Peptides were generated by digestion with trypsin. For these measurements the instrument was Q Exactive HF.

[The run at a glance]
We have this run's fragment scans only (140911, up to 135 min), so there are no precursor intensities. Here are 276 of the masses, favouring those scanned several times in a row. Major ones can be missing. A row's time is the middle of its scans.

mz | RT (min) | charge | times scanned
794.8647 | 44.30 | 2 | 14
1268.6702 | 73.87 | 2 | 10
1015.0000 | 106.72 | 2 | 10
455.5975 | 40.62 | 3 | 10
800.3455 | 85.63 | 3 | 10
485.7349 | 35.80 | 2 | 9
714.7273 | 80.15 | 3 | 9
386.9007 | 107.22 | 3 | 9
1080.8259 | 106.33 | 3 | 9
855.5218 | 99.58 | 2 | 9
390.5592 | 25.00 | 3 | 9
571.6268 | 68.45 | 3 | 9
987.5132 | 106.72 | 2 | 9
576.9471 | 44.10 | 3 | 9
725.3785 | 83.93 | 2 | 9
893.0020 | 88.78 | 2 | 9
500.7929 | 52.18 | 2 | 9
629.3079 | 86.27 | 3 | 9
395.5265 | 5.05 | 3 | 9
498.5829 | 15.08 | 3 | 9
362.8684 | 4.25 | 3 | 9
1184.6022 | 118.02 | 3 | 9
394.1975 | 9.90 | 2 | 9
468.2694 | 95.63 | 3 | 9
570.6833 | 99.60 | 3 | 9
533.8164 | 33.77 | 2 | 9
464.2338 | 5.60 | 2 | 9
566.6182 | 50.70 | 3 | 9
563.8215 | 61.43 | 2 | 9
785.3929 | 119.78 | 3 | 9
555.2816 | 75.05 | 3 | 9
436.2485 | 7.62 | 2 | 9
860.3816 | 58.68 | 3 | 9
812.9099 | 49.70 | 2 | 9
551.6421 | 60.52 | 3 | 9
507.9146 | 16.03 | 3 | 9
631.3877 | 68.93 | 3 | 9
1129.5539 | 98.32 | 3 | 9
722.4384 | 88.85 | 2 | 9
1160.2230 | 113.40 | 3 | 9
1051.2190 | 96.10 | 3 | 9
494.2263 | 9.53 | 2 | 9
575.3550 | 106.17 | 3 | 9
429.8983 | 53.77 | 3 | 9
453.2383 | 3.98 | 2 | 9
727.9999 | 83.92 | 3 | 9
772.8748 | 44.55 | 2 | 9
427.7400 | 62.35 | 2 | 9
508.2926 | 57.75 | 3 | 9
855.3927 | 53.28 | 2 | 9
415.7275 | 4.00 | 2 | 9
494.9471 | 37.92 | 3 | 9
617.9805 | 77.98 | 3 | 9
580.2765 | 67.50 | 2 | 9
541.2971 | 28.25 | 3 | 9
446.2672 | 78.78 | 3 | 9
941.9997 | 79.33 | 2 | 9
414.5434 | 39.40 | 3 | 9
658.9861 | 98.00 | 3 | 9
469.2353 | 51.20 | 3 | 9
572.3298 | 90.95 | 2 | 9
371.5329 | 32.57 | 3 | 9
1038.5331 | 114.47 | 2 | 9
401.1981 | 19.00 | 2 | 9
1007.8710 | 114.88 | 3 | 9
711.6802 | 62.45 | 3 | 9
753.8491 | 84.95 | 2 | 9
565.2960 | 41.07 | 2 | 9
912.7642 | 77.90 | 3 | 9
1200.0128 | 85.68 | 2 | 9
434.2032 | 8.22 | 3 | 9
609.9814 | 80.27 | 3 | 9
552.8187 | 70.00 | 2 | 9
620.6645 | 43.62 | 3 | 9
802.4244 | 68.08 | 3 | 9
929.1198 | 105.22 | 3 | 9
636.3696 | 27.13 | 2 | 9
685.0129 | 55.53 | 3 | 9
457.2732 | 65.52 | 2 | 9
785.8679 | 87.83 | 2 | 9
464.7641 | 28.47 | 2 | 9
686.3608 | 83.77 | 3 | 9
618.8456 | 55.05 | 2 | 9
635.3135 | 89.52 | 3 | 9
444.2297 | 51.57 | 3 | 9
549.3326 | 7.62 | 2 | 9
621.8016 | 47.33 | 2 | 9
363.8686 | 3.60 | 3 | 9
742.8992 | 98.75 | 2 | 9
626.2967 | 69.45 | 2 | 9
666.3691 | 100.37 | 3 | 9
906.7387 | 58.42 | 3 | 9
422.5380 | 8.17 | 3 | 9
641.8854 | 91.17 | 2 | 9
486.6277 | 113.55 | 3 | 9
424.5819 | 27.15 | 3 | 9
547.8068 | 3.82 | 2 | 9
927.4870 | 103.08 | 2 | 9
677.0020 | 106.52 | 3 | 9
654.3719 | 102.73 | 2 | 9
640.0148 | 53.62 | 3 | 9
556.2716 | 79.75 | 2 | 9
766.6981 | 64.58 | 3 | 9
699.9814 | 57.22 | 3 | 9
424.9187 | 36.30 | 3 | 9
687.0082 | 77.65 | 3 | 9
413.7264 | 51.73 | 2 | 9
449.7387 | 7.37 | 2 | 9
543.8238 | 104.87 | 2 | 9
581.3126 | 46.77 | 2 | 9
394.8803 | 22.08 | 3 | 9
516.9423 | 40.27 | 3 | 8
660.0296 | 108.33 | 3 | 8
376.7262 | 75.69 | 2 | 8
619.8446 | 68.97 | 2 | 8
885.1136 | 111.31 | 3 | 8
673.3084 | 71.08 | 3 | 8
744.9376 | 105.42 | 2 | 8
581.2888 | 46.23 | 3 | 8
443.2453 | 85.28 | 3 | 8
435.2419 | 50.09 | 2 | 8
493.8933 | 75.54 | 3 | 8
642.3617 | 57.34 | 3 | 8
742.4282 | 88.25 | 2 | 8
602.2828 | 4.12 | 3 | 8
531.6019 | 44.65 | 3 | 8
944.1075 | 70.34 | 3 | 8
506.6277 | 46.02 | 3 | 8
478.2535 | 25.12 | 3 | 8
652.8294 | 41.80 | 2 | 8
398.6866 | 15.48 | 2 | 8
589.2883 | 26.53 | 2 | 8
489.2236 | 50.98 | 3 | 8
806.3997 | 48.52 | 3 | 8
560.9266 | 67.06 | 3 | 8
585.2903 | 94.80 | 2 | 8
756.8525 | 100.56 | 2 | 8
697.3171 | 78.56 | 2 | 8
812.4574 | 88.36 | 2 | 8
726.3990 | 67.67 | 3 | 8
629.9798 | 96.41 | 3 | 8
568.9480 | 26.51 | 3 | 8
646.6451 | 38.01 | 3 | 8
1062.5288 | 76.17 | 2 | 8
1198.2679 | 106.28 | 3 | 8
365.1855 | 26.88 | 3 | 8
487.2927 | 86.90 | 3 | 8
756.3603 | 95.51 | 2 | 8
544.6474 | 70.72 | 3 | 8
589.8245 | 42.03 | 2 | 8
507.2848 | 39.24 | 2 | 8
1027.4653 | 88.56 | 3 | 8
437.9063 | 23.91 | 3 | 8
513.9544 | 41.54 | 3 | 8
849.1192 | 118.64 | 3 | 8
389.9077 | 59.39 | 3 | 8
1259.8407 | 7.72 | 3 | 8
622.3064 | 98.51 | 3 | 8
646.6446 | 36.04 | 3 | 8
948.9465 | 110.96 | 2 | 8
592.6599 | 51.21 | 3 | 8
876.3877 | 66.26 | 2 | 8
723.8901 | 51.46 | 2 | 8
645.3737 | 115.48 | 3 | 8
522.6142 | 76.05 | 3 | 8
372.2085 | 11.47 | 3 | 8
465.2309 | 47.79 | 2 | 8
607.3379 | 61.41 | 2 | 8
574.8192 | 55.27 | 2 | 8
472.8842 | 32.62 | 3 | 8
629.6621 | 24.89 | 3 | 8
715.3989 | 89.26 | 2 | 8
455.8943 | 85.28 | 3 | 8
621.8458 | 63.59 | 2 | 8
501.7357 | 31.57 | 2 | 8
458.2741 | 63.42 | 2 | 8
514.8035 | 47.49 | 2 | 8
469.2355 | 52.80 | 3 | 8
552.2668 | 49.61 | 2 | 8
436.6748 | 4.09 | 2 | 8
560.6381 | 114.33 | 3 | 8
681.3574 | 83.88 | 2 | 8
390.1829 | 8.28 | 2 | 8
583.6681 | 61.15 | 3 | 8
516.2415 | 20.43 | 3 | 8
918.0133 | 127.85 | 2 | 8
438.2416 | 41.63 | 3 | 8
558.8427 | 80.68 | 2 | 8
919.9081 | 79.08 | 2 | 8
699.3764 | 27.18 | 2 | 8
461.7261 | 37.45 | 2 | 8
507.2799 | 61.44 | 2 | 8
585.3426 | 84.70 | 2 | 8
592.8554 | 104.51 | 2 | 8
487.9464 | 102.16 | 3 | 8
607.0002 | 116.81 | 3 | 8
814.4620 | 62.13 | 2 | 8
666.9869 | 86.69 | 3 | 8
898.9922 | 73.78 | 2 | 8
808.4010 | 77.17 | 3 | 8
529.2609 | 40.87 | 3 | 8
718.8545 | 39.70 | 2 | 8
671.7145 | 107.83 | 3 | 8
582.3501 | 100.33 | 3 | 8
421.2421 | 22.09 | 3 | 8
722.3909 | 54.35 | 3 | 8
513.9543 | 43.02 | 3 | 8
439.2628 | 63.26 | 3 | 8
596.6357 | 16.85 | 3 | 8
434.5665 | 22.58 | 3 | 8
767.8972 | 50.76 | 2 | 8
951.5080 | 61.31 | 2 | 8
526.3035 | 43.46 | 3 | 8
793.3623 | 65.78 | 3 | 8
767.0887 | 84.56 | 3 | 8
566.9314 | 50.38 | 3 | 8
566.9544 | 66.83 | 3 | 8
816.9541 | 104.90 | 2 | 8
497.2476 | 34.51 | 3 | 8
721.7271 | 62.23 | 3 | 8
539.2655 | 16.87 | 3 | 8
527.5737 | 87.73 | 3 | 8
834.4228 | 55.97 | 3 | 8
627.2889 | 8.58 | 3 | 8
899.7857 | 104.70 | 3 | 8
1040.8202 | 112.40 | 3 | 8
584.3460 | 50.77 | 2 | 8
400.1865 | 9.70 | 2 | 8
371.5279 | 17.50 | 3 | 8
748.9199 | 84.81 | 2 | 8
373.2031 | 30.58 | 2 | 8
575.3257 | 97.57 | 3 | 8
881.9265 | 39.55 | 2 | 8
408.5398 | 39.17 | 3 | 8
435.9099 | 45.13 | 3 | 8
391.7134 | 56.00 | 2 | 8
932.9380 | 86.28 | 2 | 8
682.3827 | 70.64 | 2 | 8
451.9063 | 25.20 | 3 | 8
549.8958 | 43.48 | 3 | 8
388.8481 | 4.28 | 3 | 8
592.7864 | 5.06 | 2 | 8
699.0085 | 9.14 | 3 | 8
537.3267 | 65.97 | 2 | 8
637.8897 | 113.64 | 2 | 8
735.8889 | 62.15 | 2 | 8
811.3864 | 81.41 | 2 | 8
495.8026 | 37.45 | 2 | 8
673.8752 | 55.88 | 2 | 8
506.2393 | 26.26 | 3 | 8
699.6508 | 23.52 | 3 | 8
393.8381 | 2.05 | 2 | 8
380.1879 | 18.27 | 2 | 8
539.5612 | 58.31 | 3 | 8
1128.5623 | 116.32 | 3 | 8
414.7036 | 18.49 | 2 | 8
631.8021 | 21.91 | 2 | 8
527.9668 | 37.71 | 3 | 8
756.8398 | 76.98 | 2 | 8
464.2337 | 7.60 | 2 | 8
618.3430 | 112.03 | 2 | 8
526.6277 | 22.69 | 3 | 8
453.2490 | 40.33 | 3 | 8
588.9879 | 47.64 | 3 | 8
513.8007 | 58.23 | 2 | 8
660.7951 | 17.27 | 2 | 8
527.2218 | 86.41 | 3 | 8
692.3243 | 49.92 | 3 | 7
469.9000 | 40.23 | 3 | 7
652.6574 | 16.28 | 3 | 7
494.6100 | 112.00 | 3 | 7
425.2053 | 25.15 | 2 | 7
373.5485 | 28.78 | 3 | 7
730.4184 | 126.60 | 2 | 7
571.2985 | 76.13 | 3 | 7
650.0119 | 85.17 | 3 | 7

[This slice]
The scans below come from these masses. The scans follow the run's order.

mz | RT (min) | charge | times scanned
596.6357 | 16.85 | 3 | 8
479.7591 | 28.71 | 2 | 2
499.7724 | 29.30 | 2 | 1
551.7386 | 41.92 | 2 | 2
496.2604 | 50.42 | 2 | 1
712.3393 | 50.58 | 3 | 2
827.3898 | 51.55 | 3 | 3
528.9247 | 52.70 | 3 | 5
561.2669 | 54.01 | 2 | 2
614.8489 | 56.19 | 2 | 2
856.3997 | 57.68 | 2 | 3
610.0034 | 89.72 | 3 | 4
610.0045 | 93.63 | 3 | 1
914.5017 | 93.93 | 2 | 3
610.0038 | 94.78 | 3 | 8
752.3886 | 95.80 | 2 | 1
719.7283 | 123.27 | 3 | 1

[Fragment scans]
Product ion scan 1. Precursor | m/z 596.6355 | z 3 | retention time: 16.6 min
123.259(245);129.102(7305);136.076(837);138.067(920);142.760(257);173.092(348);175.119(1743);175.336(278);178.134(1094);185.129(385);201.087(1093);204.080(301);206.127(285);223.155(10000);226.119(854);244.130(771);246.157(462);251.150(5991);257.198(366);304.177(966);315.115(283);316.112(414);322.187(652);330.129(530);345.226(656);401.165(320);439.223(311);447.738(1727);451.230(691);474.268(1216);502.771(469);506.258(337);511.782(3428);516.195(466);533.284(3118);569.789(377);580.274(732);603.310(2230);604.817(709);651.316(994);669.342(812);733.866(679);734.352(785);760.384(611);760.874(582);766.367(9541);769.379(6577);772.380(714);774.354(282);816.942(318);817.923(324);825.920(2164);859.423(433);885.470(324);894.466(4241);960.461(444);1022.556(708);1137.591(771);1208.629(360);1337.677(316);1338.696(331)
Ion assignments: 175.119 y1, 246.157 y2, 345.226 y3, 474.268 y4, 603.310 y5, 766.367 y6, 894.466 y7, 447.738 y7^2, 1022.556 y8, 511.782 y8^2, 1137.591 y9, 1208.629 y10, 604.817 y10^2, 1337.677 y11, 669.342 y11^2, 733.866 y12^2, 769.379 y13^2, 825.920 y14^2, 251.150 b2, 322.187 b3, 451.230 b4, 226.119 b4^2, 580.274 b5, 651.316 b6, 439.223 y7-17^2, 760.874 y13-17^2, 304.177 b3-18, 223.155 a2, 173.092 AE-28 internal, 185.129 IA internal, 201.087 AE internal, 244.130 DK internal, 257.198 KK internal, 316.112 EAD internal, 330.129 AEE internal, 401.165 AEEA internal, 136.076 Imm-Y
Leading candidate: HIAEEADKKYEEVAR
Chance of being right: 99%

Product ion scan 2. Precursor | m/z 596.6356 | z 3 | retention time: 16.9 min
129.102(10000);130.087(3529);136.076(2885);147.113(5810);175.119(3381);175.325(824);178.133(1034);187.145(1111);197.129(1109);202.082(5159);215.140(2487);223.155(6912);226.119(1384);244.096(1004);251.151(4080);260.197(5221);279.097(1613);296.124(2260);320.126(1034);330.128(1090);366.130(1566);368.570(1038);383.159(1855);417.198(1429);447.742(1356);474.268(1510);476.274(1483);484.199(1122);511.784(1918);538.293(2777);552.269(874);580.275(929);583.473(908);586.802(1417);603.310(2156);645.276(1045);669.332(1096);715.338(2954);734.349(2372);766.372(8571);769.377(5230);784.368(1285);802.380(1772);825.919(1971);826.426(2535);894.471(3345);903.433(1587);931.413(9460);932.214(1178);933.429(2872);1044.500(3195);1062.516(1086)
The same precursor as scan 1 and at about the same time. Shared peaks include that scan's y5, y6, y7, y7^2, y8^2, y11^2, y13^2 and y14^2.
Ion assignments: 175.119 y1, 474.268 y4, 603.310 y5, 766.372 y6, 894.471 y7, 447.742 y7^2, 511.784 y8^2, 669.332 y11^2, 769.377 y13^2, 825.919 y14^2, 251.151 b2, 226.119 b4^2, 580.275 b5, 223.155 a2, 330.128 AEE internal, 136.076 Imm-Y, 826.426 y14^2 13C
Leading candidate: HIAEEADKKYEEVAR
Chance of being right: 99%

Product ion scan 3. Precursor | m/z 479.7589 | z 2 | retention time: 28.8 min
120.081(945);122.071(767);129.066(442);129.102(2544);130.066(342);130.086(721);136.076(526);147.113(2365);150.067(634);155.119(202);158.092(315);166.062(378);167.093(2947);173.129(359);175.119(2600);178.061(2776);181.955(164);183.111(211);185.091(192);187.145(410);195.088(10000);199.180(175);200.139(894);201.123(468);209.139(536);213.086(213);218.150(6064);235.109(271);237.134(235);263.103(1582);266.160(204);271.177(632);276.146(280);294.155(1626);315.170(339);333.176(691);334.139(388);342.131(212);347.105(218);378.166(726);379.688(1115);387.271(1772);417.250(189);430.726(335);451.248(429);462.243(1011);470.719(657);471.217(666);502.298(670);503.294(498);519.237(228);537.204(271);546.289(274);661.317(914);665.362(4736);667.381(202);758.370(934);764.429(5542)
Ion assignments: 175.119 y1, 387.271 y3, 502.298 y4, 665.362 y5, 764.429 y6, 451.248 y7^2, 195.088 b2, 294.155 b3, 158.092 y1-17, 271.177 y2-17, 276.146 b3-18, 167.093 a2, 266.160 a3, 209.139 HV-28 internal, 237.134 HV internal, 378.166 VYD internal, 136.076 Imm-Y
Leading candidate: GHVYDVIR
Chance of being right: 99%

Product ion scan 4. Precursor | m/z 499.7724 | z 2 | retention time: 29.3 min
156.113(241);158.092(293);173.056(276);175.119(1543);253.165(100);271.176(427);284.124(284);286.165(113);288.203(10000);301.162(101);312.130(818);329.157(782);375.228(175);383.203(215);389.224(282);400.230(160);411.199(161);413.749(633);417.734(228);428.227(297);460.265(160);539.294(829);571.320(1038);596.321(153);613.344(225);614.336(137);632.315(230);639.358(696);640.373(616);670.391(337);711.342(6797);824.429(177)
Ion assignments: 175.119 y1, 288.203 y2, 571.320 y5, 286.165 y5^2, 670.391 y6, 413.749 y7^2, 173.056 b2, 329.157 b3, 428.227 b4, 596.321 b6, 711.342 b7, 824.429 b8, 158.092 y1-17, 271.176 y2-17, 312.130 b3-17, 411.199 b4-17, 301.162 a3, 400.230 a4, 284.124 PAD internal
Leading candidate: GDRVPADIR
Chance of being right: 99%

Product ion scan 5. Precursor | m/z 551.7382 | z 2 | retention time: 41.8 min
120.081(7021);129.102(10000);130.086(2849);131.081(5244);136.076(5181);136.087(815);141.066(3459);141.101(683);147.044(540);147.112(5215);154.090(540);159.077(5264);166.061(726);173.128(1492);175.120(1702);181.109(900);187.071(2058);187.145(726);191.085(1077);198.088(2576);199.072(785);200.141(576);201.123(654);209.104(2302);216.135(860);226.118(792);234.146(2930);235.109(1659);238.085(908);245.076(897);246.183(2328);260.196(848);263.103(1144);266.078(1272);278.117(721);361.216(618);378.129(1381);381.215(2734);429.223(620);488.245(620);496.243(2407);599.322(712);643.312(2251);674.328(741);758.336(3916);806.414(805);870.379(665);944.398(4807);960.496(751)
Ion assignments: 147.112 y1, 234.146 y2, 381.215 y3, 496.243 y4, 643.312 y5, 758.336 y6, 944.398 y8, 159.077 b2, 129.102 y1-18, 130.086 y1-17, 216.135 y2-18, 141.066 b2-18, 198.088 b3-18, 131.081 a2, 187.071 GE internal, 235.109 FS internal, 245.076 ED internal, 263.103 DF internal, 378.129 DFD internal, 120.081 Imm-F
Leading candidate: GTGEDFDFSK
Chance of being right: 99%

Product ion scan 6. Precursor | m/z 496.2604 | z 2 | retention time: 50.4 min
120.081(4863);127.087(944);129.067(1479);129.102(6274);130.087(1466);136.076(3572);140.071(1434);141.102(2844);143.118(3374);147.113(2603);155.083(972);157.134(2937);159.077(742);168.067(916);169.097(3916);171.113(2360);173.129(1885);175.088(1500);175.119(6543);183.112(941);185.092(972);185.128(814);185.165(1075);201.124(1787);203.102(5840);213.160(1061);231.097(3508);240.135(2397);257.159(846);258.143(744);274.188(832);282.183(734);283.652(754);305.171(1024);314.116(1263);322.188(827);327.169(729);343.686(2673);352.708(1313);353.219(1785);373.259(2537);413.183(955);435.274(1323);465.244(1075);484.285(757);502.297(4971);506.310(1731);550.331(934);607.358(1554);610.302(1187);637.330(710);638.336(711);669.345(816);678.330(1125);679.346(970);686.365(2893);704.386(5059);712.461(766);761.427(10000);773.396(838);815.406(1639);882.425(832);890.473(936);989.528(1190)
Ion assignments: none
Leading candidate: unidentified

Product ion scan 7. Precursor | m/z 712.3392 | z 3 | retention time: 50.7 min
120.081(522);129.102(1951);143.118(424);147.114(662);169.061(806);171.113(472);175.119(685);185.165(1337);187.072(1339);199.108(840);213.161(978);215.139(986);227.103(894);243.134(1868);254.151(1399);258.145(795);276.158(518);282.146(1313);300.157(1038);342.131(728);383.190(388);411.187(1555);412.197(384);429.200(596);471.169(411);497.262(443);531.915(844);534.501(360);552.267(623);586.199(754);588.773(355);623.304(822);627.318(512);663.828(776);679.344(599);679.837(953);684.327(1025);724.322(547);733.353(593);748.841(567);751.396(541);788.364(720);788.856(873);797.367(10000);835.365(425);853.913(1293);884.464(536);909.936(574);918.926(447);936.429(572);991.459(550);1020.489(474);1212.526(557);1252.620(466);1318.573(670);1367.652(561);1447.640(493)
Ion assignments: 147.114 y1, 276.158 y2, 552.267 y4, 623.304 y5, 751.396 y6, 1252.620 y10, 1367.652 y11, 684.327 y11^2, 748.841 y12^2, 797.367 y13^2, 853.913 y14^2, 187.072 b2, 300.157 b3, 429.200 b4, 129.102 y1-18, 258.145 y2-18, 788.364 y13-18^2, 788.856 y13-17^2, 909.936 y15-17^2, 169.061 b2-18, 282.146 b3-18, 411.187 b4-18, 143.118 GL-28 internal, 171.113 GL internal, 199.108 PE-28 internal, 215.139 LE-28 internal, 227.103 PE internal, 243.134 LE internal, 342.131 PED internal, 586.199 PEDED internal, 120.081 Imm-F
Leading candidate: EGLELPEDEDEKKAFEEK
Chance of being right: 99%

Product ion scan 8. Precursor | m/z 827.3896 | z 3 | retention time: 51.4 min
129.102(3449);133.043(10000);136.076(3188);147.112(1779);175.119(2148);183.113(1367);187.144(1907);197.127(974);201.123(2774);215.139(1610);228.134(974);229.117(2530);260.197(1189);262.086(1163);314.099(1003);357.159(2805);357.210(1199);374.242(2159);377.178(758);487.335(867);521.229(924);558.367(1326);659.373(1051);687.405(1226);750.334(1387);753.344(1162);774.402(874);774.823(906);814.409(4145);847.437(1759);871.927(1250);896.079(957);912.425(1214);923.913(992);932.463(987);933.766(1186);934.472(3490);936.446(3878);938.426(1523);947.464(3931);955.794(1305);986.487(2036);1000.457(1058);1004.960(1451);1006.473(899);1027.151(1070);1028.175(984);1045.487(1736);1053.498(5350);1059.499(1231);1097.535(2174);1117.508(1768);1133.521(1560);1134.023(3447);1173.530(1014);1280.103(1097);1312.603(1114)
Ion assignments: 147.112 y1, 260.197 y2, 374.242 y3, 558.367 y5, 687.405 y6, 847.437 y7, 934.472 y8, 1097.535 y9, 947.464 y17^2, 1004.960 y18^2, 1053.498 y19^2, 1133.521 y20^2, 215.139 b2, 1312.603 b12, 129.102 y1-18, 357.210 y3-17, 197.127 b2-18, 357.159 b3-18, 187.144 a2, 133.043 Imm-C(cam), 136.076 Imm-Y, 1134.023 y20^2 13C
Leading candidate: LTC[Carbamidomethyl]PDARPTDQGAYSC[Carbamidomethyl]EAINIK
Chance of being right: 99%

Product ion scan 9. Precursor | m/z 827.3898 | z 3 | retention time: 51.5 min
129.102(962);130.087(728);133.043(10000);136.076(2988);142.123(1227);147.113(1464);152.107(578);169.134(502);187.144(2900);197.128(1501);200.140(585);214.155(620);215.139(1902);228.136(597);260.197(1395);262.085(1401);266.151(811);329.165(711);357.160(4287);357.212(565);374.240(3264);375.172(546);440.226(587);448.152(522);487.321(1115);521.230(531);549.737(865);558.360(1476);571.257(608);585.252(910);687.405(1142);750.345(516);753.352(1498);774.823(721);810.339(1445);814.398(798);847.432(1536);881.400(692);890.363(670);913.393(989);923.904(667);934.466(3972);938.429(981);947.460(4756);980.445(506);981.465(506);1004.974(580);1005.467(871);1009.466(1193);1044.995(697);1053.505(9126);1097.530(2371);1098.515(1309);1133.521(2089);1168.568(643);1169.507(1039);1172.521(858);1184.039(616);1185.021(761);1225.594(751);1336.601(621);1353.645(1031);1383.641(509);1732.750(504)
The same precursor as scan 8 and at about the same time. Recurring here: that scan's y6, y7, y8, y9, y17^2, y18^2, y19^2 and y20^2.
Ion assignments: 147.113 y1, 260.197 y2, 374.240 y3, 487.321 y4, 558.360 y5, 687.405 y6, 847.432 y7, 934.466 y8, 1097.530 y9, 1168.568 y10, 1225.594 y11, 1353.645 y12, 947.460 y17^2, 1004.974 y18^2, 1053.505 y19^2, 1133.521 y20^2, 1184.039 y21^2, 215.139 b2, 375.172 b3, 814.398 b7, 1383.641 b13, 129.102 y1-18, 130.087 y1-17, 357.212 y3-17, 1044.995 y19-17^2, 197.128 b2-18, 357.160 b3-18, 187.144 a2, 200.140 IN-28 internal, 228.136 IN internal, 262.085 TC[Carbamidomethyl] internal, 440.226 PDAR internal, 448.152 SC[Carbamidomethyl]EA internal, 133.043 Imm-C(cam), 136.076 Imm-Y, 1005.467 y18^2 13C
Leading candidate: LTC[Carbamidomethyl]PDARPTDQGAYSC[Carbamidomethyl]EAINIK
Chance of being right: 99%

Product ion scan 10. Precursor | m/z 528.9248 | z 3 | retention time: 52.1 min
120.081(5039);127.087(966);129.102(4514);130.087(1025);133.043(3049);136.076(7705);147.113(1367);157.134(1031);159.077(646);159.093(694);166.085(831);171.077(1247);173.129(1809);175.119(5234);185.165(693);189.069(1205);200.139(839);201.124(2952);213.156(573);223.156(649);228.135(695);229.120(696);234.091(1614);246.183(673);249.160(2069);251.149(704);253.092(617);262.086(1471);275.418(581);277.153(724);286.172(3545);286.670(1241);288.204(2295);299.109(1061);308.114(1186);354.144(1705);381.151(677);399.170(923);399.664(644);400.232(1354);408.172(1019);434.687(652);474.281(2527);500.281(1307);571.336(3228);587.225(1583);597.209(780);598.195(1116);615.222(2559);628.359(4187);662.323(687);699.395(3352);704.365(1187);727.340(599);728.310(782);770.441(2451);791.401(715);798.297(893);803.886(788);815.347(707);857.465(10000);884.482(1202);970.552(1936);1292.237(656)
Ion assignments: 175.119 y1, 288.204 y2, 474.281 y3, 571.336 y4, 286.172 y4^2, 628.359 y5, 699.395 y6, 770.441 y7, 857.465 y8, 970.552 y9, 262.086 b2, 615.222 b5, 308.114 b5^2, 728.310 b6, 815.347 b7, 408.172 b7^2, 704.365 y13-17^2, 597.209 b5-18, 299.109 b5-18^2, 399.170 b7-18^2, 434.687 b8-18^2, 133.043 a1, 234.091 a2, 587.225 a5, 159.077 SA internal, 173.129 IS-28 internal, 201.124 IS internal, 223.156 HI-28 internal, 251.149 HI internal, 253.092 DH internal, 354.144 TDH internal, 159.093 Imm-W
Leading candidate: C[Carbamidomethyl]TTDHISAAGPWLR
Chance of being right: 99%

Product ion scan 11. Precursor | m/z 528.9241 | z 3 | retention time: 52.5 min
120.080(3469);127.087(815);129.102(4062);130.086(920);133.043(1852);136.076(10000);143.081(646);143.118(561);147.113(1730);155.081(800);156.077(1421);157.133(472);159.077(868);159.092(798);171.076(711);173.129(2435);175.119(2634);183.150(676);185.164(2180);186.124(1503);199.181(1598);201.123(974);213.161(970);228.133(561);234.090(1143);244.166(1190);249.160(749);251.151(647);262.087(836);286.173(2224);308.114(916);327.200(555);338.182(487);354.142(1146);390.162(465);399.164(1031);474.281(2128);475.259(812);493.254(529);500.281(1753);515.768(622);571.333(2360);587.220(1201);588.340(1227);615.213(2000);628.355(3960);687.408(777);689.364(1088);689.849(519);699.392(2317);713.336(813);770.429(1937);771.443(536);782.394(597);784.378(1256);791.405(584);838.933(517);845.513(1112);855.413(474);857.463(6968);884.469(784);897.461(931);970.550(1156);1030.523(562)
The same precursor as scan 10 and at about the same time. Shared peaks include that scan's y3, y4, y4^2, y5, y6, y7, y8 and y9.
Ion assignments: 175.119 y1, 474.281 y3, 571.333 y4, 286.173 y4^2, 628.355 y5, 699.392 y6, 770.429 y7, 857.463 y8, 970.550 y9, 262.087 b2, 615.213 b5, 308.114 b5^2, 399.164 b7-18^2, 133.043 a1, 234.090 a2, 587.220 a5, 338.182 HIS internal, 354.142 TDH internal, 159.092 Imm-W
Leading candidate: C[Carbamidomethyl]TTDHISAAGPWLR
Chance of being right: 99%

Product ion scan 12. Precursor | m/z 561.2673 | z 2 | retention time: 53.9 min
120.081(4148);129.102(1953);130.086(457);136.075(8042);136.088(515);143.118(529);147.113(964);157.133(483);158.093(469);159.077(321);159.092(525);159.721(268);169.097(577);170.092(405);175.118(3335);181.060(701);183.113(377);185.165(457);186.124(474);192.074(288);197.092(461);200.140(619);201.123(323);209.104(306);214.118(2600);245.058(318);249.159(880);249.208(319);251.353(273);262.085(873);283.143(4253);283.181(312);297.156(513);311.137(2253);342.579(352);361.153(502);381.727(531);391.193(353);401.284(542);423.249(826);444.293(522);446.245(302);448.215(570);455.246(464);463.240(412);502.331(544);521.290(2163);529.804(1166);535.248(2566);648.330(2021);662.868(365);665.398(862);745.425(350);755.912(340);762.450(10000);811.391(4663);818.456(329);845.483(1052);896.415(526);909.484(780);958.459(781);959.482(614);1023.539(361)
Ion assignments: 175.118 y1, 391.193 y3, 448.215 y4, 535.248 y5, 648.330 y6, 811.391 y7, 958.459 y8, 311.137 b2, 158.093 y1-17, 283.143 a2, 159.077 GT internal, 183.113 LS-18 internal, 201.123 LS internal, 120.081 Imm-F, 136.075 Imm-Y
Leading candidate: YFYLSGTDR
Chance of being right: 99%

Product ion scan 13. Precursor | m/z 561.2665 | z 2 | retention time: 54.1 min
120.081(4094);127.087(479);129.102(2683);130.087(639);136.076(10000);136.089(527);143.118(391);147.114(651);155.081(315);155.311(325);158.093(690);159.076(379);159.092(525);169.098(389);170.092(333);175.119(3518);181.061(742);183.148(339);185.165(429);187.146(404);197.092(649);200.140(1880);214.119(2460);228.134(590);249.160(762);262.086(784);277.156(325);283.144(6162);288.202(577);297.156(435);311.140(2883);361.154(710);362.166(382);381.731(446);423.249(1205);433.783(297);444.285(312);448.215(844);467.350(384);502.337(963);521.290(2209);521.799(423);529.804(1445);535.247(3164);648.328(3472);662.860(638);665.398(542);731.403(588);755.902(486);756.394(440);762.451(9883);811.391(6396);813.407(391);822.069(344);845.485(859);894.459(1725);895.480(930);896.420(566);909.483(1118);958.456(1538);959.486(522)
Same precursor as scan 12 and at about the same time. The peaks in common include that scan's b2, y1, y4, y5, y6, y7 and y8.
Ion assignments: 175.119 y1, 448.215 y4, 535.247 y5, 648.328 y6, 811.391 y7, 958.456 y8, 311.140 b2, 158.093 y1-17, 283.144 a2, 159.076 GT internal, 249.160 YL-28 internal, 277.156 YL internal, 120.081 Imm-F, 136.076 Imm-Y
Leading candidate: YFYLSGTDR
Chance of being right: 99%

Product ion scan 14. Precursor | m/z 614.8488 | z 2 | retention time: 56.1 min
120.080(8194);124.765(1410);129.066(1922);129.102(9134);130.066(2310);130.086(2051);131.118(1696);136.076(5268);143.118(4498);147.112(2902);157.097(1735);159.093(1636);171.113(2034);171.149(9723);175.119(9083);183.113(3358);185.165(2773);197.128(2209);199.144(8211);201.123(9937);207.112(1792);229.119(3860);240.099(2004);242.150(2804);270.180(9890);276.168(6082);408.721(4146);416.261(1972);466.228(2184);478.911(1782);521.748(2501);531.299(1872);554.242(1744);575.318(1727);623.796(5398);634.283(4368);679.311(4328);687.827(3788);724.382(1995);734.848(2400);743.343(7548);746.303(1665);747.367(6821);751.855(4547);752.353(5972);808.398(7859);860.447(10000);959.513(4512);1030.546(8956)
Ion assignments: 175.119 y1, 276.168 y2, 634.283 y5, 747.367 y6, 860.447 y7, 959.513 y8, 1030.546 y9, 199.144 b2, 270.180 b3, 171.149 a2
Leading candidate: VVAVLLENDTR
Chance of being right: 99%

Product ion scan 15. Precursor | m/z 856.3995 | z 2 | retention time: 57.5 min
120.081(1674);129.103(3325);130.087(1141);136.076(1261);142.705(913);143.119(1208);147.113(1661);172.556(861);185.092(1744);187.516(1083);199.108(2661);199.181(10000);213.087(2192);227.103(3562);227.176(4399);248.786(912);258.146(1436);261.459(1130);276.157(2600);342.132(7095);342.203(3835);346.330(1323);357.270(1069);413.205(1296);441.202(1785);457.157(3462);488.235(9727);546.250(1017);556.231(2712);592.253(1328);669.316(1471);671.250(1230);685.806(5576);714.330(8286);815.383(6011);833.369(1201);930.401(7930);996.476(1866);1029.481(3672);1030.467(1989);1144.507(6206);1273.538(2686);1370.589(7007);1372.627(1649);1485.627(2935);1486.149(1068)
Ion assignments: 147.113 y1, 276.157 y2, 488.235 y4, 714.330 y6, 815.383 y7, 930.401 y8, 1029.481 y9, 1144.507 y10, 1273.538 y11, 1370.589 y12, 685.806 y12^2, 1485.627 y13, 227.176 b2, 342.203 b3, 129.103 y1-18, 130.087 y1-17, 258.146 y2-18, 199.181 a2, 185.092 DP-28 internal, 199.108 TP internal, 213.087 DP internal, 227.103 PE internal, 342.132 DPE internal, 413.205 VDTP internal, 441.202 PEDV internal, 457.157 DPED internal, 556.231 PEDVD internal
Leading candidate: LLDPEDVDTPEPDEK
Chance of being right: 99%

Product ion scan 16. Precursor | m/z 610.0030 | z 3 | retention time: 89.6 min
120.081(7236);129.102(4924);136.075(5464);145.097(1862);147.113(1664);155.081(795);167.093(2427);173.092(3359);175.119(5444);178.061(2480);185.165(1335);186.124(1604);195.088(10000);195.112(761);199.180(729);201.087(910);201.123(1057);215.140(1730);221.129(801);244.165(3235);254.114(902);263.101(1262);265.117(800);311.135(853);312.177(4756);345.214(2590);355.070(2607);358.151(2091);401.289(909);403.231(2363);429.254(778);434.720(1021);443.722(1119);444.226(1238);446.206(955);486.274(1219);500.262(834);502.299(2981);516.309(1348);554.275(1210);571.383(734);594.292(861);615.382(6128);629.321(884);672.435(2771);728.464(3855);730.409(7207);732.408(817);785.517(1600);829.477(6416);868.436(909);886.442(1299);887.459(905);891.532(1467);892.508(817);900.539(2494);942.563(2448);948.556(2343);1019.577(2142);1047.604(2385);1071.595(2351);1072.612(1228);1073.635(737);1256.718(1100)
Ion assignments: none
Leading candidate: none found

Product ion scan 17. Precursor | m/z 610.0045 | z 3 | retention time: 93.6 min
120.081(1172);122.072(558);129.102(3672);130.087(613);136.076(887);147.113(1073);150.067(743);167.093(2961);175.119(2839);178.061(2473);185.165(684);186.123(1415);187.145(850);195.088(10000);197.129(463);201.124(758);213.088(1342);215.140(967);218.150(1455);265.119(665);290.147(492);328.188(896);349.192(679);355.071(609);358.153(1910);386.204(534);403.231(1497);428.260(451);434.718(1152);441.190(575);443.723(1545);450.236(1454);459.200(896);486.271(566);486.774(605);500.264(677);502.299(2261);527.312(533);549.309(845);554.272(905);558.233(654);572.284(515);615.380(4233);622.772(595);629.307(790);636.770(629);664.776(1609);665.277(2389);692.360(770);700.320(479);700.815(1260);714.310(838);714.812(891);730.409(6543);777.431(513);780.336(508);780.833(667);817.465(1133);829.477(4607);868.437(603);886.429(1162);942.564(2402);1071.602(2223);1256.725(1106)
Ion assignments: none
Leading candidate: none found

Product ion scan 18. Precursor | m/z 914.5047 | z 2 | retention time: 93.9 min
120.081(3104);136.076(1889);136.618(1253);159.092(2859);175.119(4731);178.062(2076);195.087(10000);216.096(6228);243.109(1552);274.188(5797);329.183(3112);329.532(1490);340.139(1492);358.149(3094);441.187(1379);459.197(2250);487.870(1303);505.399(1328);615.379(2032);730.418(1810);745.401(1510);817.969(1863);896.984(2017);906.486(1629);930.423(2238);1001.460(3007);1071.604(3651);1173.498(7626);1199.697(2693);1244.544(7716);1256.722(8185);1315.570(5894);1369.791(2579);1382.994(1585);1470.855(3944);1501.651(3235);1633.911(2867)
Ion assignments: none
Leading candidate: unidentified

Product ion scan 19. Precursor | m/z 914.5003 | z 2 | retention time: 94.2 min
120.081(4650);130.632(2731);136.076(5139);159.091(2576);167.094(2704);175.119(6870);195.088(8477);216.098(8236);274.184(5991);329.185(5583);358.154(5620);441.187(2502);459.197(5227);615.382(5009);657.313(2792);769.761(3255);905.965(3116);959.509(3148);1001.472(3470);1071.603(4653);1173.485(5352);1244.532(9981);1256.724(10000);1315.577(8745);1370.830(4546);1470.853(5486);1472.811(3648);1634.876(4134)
Ion assignments: none
Leading candidate: unassigned

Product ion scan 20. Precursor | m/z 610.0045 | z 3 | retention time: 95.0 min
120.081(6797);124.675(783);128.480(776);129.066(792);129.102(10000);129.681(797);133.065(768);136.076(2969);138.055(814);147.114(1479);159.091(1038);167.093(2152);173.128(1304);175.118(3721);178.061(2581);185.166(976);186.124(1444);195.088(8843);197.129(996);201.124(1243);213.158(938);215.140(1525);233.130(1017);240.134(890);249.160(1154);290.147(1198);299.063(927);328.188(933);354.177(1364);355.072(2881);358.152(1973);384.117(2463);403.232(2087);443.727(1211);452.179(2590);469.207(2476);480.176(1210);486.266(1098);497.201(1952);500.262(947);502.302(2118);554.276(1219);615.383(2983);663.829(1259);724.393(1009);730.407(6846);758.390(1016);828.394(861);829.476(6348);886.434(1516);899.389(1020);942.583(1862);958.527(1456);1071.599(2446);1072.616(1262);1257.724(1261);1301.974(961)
Ion assignments: none
Leading candidate: unassigned

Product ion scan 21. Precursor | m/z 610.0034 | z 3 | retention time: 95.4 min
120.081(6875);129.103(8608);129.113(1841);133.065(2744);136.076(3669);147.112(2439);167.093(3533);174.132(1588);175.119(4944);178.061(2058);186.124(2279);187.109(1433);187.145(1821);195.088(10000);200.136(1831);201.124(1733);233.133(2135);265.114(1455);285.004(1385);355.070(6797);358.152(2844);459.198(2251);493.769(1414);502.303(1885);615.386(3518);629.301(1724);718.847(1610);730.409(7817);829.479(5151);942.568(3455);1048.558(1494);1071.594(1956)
Ion assignments: none
Leading candidate: unknown

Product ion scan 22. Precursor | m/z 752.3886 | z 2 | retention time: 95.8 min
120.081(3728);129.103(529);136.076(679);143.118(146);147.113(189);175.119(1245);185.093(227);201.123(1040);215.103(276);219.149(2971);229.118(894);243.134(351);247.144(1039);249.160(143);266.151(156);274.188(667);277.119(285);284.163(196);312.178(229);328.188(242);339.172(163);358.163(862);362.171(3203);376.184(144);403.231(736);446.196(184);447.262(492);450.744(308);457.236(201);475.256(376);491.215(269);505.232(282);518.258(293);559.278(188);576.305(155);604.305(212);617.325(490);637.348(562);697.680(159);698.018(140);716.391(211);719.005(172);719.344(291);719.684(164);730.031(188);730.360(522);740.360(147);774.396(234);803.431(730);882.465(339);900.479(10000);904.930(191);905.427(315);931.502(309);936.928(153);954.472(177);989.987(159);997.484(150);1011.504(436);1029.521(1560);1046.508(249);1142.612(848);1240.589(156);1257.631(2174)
Ion assignments: 175.119 y1, 274.188 y2, 403.231 y3, 518.258 y4, 617.325 y5, 716.391 y6, 803.431 y7, 900.479 y8, 450.744 y8^2, 1029.521 y9, 1142.612 y10, 1257.631 y11, 247.144 b2, 362.171 b3, 475.256 b4, 604.305 b5, 882.465 y8-18, 1011.504 y9-18, 219.149 a2, 447.262 a4, 576.305 a5, 185.093 PS internal, 201.123 DL-28 internal, 215.103 VD internal, 229.118 DL internal, 243.134 LE internal, 266.151 PSV-18 internal, 284.163 PSV internal, 328.188 VDL internal, 358.163 DLE internal, 120.081 Imm-F
Leading candidate: FVDLEPSVVDEVR
Chance of being right: 99%

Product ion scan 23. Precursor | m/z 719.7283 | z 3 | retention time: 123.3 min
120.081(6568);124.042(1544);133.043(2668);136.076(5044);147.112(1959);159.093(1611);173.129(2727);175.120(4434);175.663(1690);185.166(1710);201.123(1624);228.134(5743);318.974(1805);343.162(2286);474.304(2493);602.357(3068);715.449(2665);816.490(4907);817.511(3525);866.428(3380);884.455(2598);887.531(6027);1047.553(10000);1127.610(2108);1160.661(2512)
Ion assignments: 175.120 y1, 474.304 y4, 602.357 y5, 715.449 y6, 816.490 y7, 887.531 y8, 1047.553 y9, 1160.661 y10, 228.134 b2, 884.455 b8, 866.428 b8-18, 173.129 SL-28 internal, 201.123 SL internal, 343.162 NDI internal, 133.043 Imm-C(cam)
Leading candidate: VQVNDIQSLLC[Carbamidomethyl]ATLQSVLR
Chance of being right: 99%

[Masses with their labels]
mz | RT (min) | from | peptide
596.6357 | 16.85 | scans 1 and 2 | HIAEEADKKYEEVAR
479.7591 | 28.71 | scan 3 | GHVYDVIR
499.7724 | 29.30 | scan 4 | GDRVPADIR
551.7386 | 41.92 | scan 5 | GTGEDFDFSK
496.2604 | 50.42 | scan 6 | no label
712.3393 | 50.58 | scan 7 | EGLELPEDEDEKKAFEEK
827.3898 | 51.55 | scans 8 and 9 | LTC[Carbamidomethyl]PDARPTDQGAYSC[Carbamidomethyl]EAINIK
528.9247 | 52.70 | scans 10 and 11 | C[Carbamidomethyl]TTDHISAAGPWLR
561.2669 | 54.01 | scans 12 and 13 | YFYLSGTDR
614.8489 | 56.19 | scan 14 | VVAVLLENDTR
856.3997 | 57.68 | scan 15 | LLDPEDVDTPEPDEK
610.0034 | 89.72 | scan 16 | no label
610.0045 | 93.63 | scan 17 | no label
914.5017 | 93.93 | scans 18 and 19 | no label
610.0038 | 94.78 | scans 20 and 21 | no label
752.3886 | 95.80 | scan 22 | FVDLEPSVVDEVR
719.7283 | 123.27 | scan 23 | VQVNDIQSLLC[Carbamidomethyl]ATLQSVLR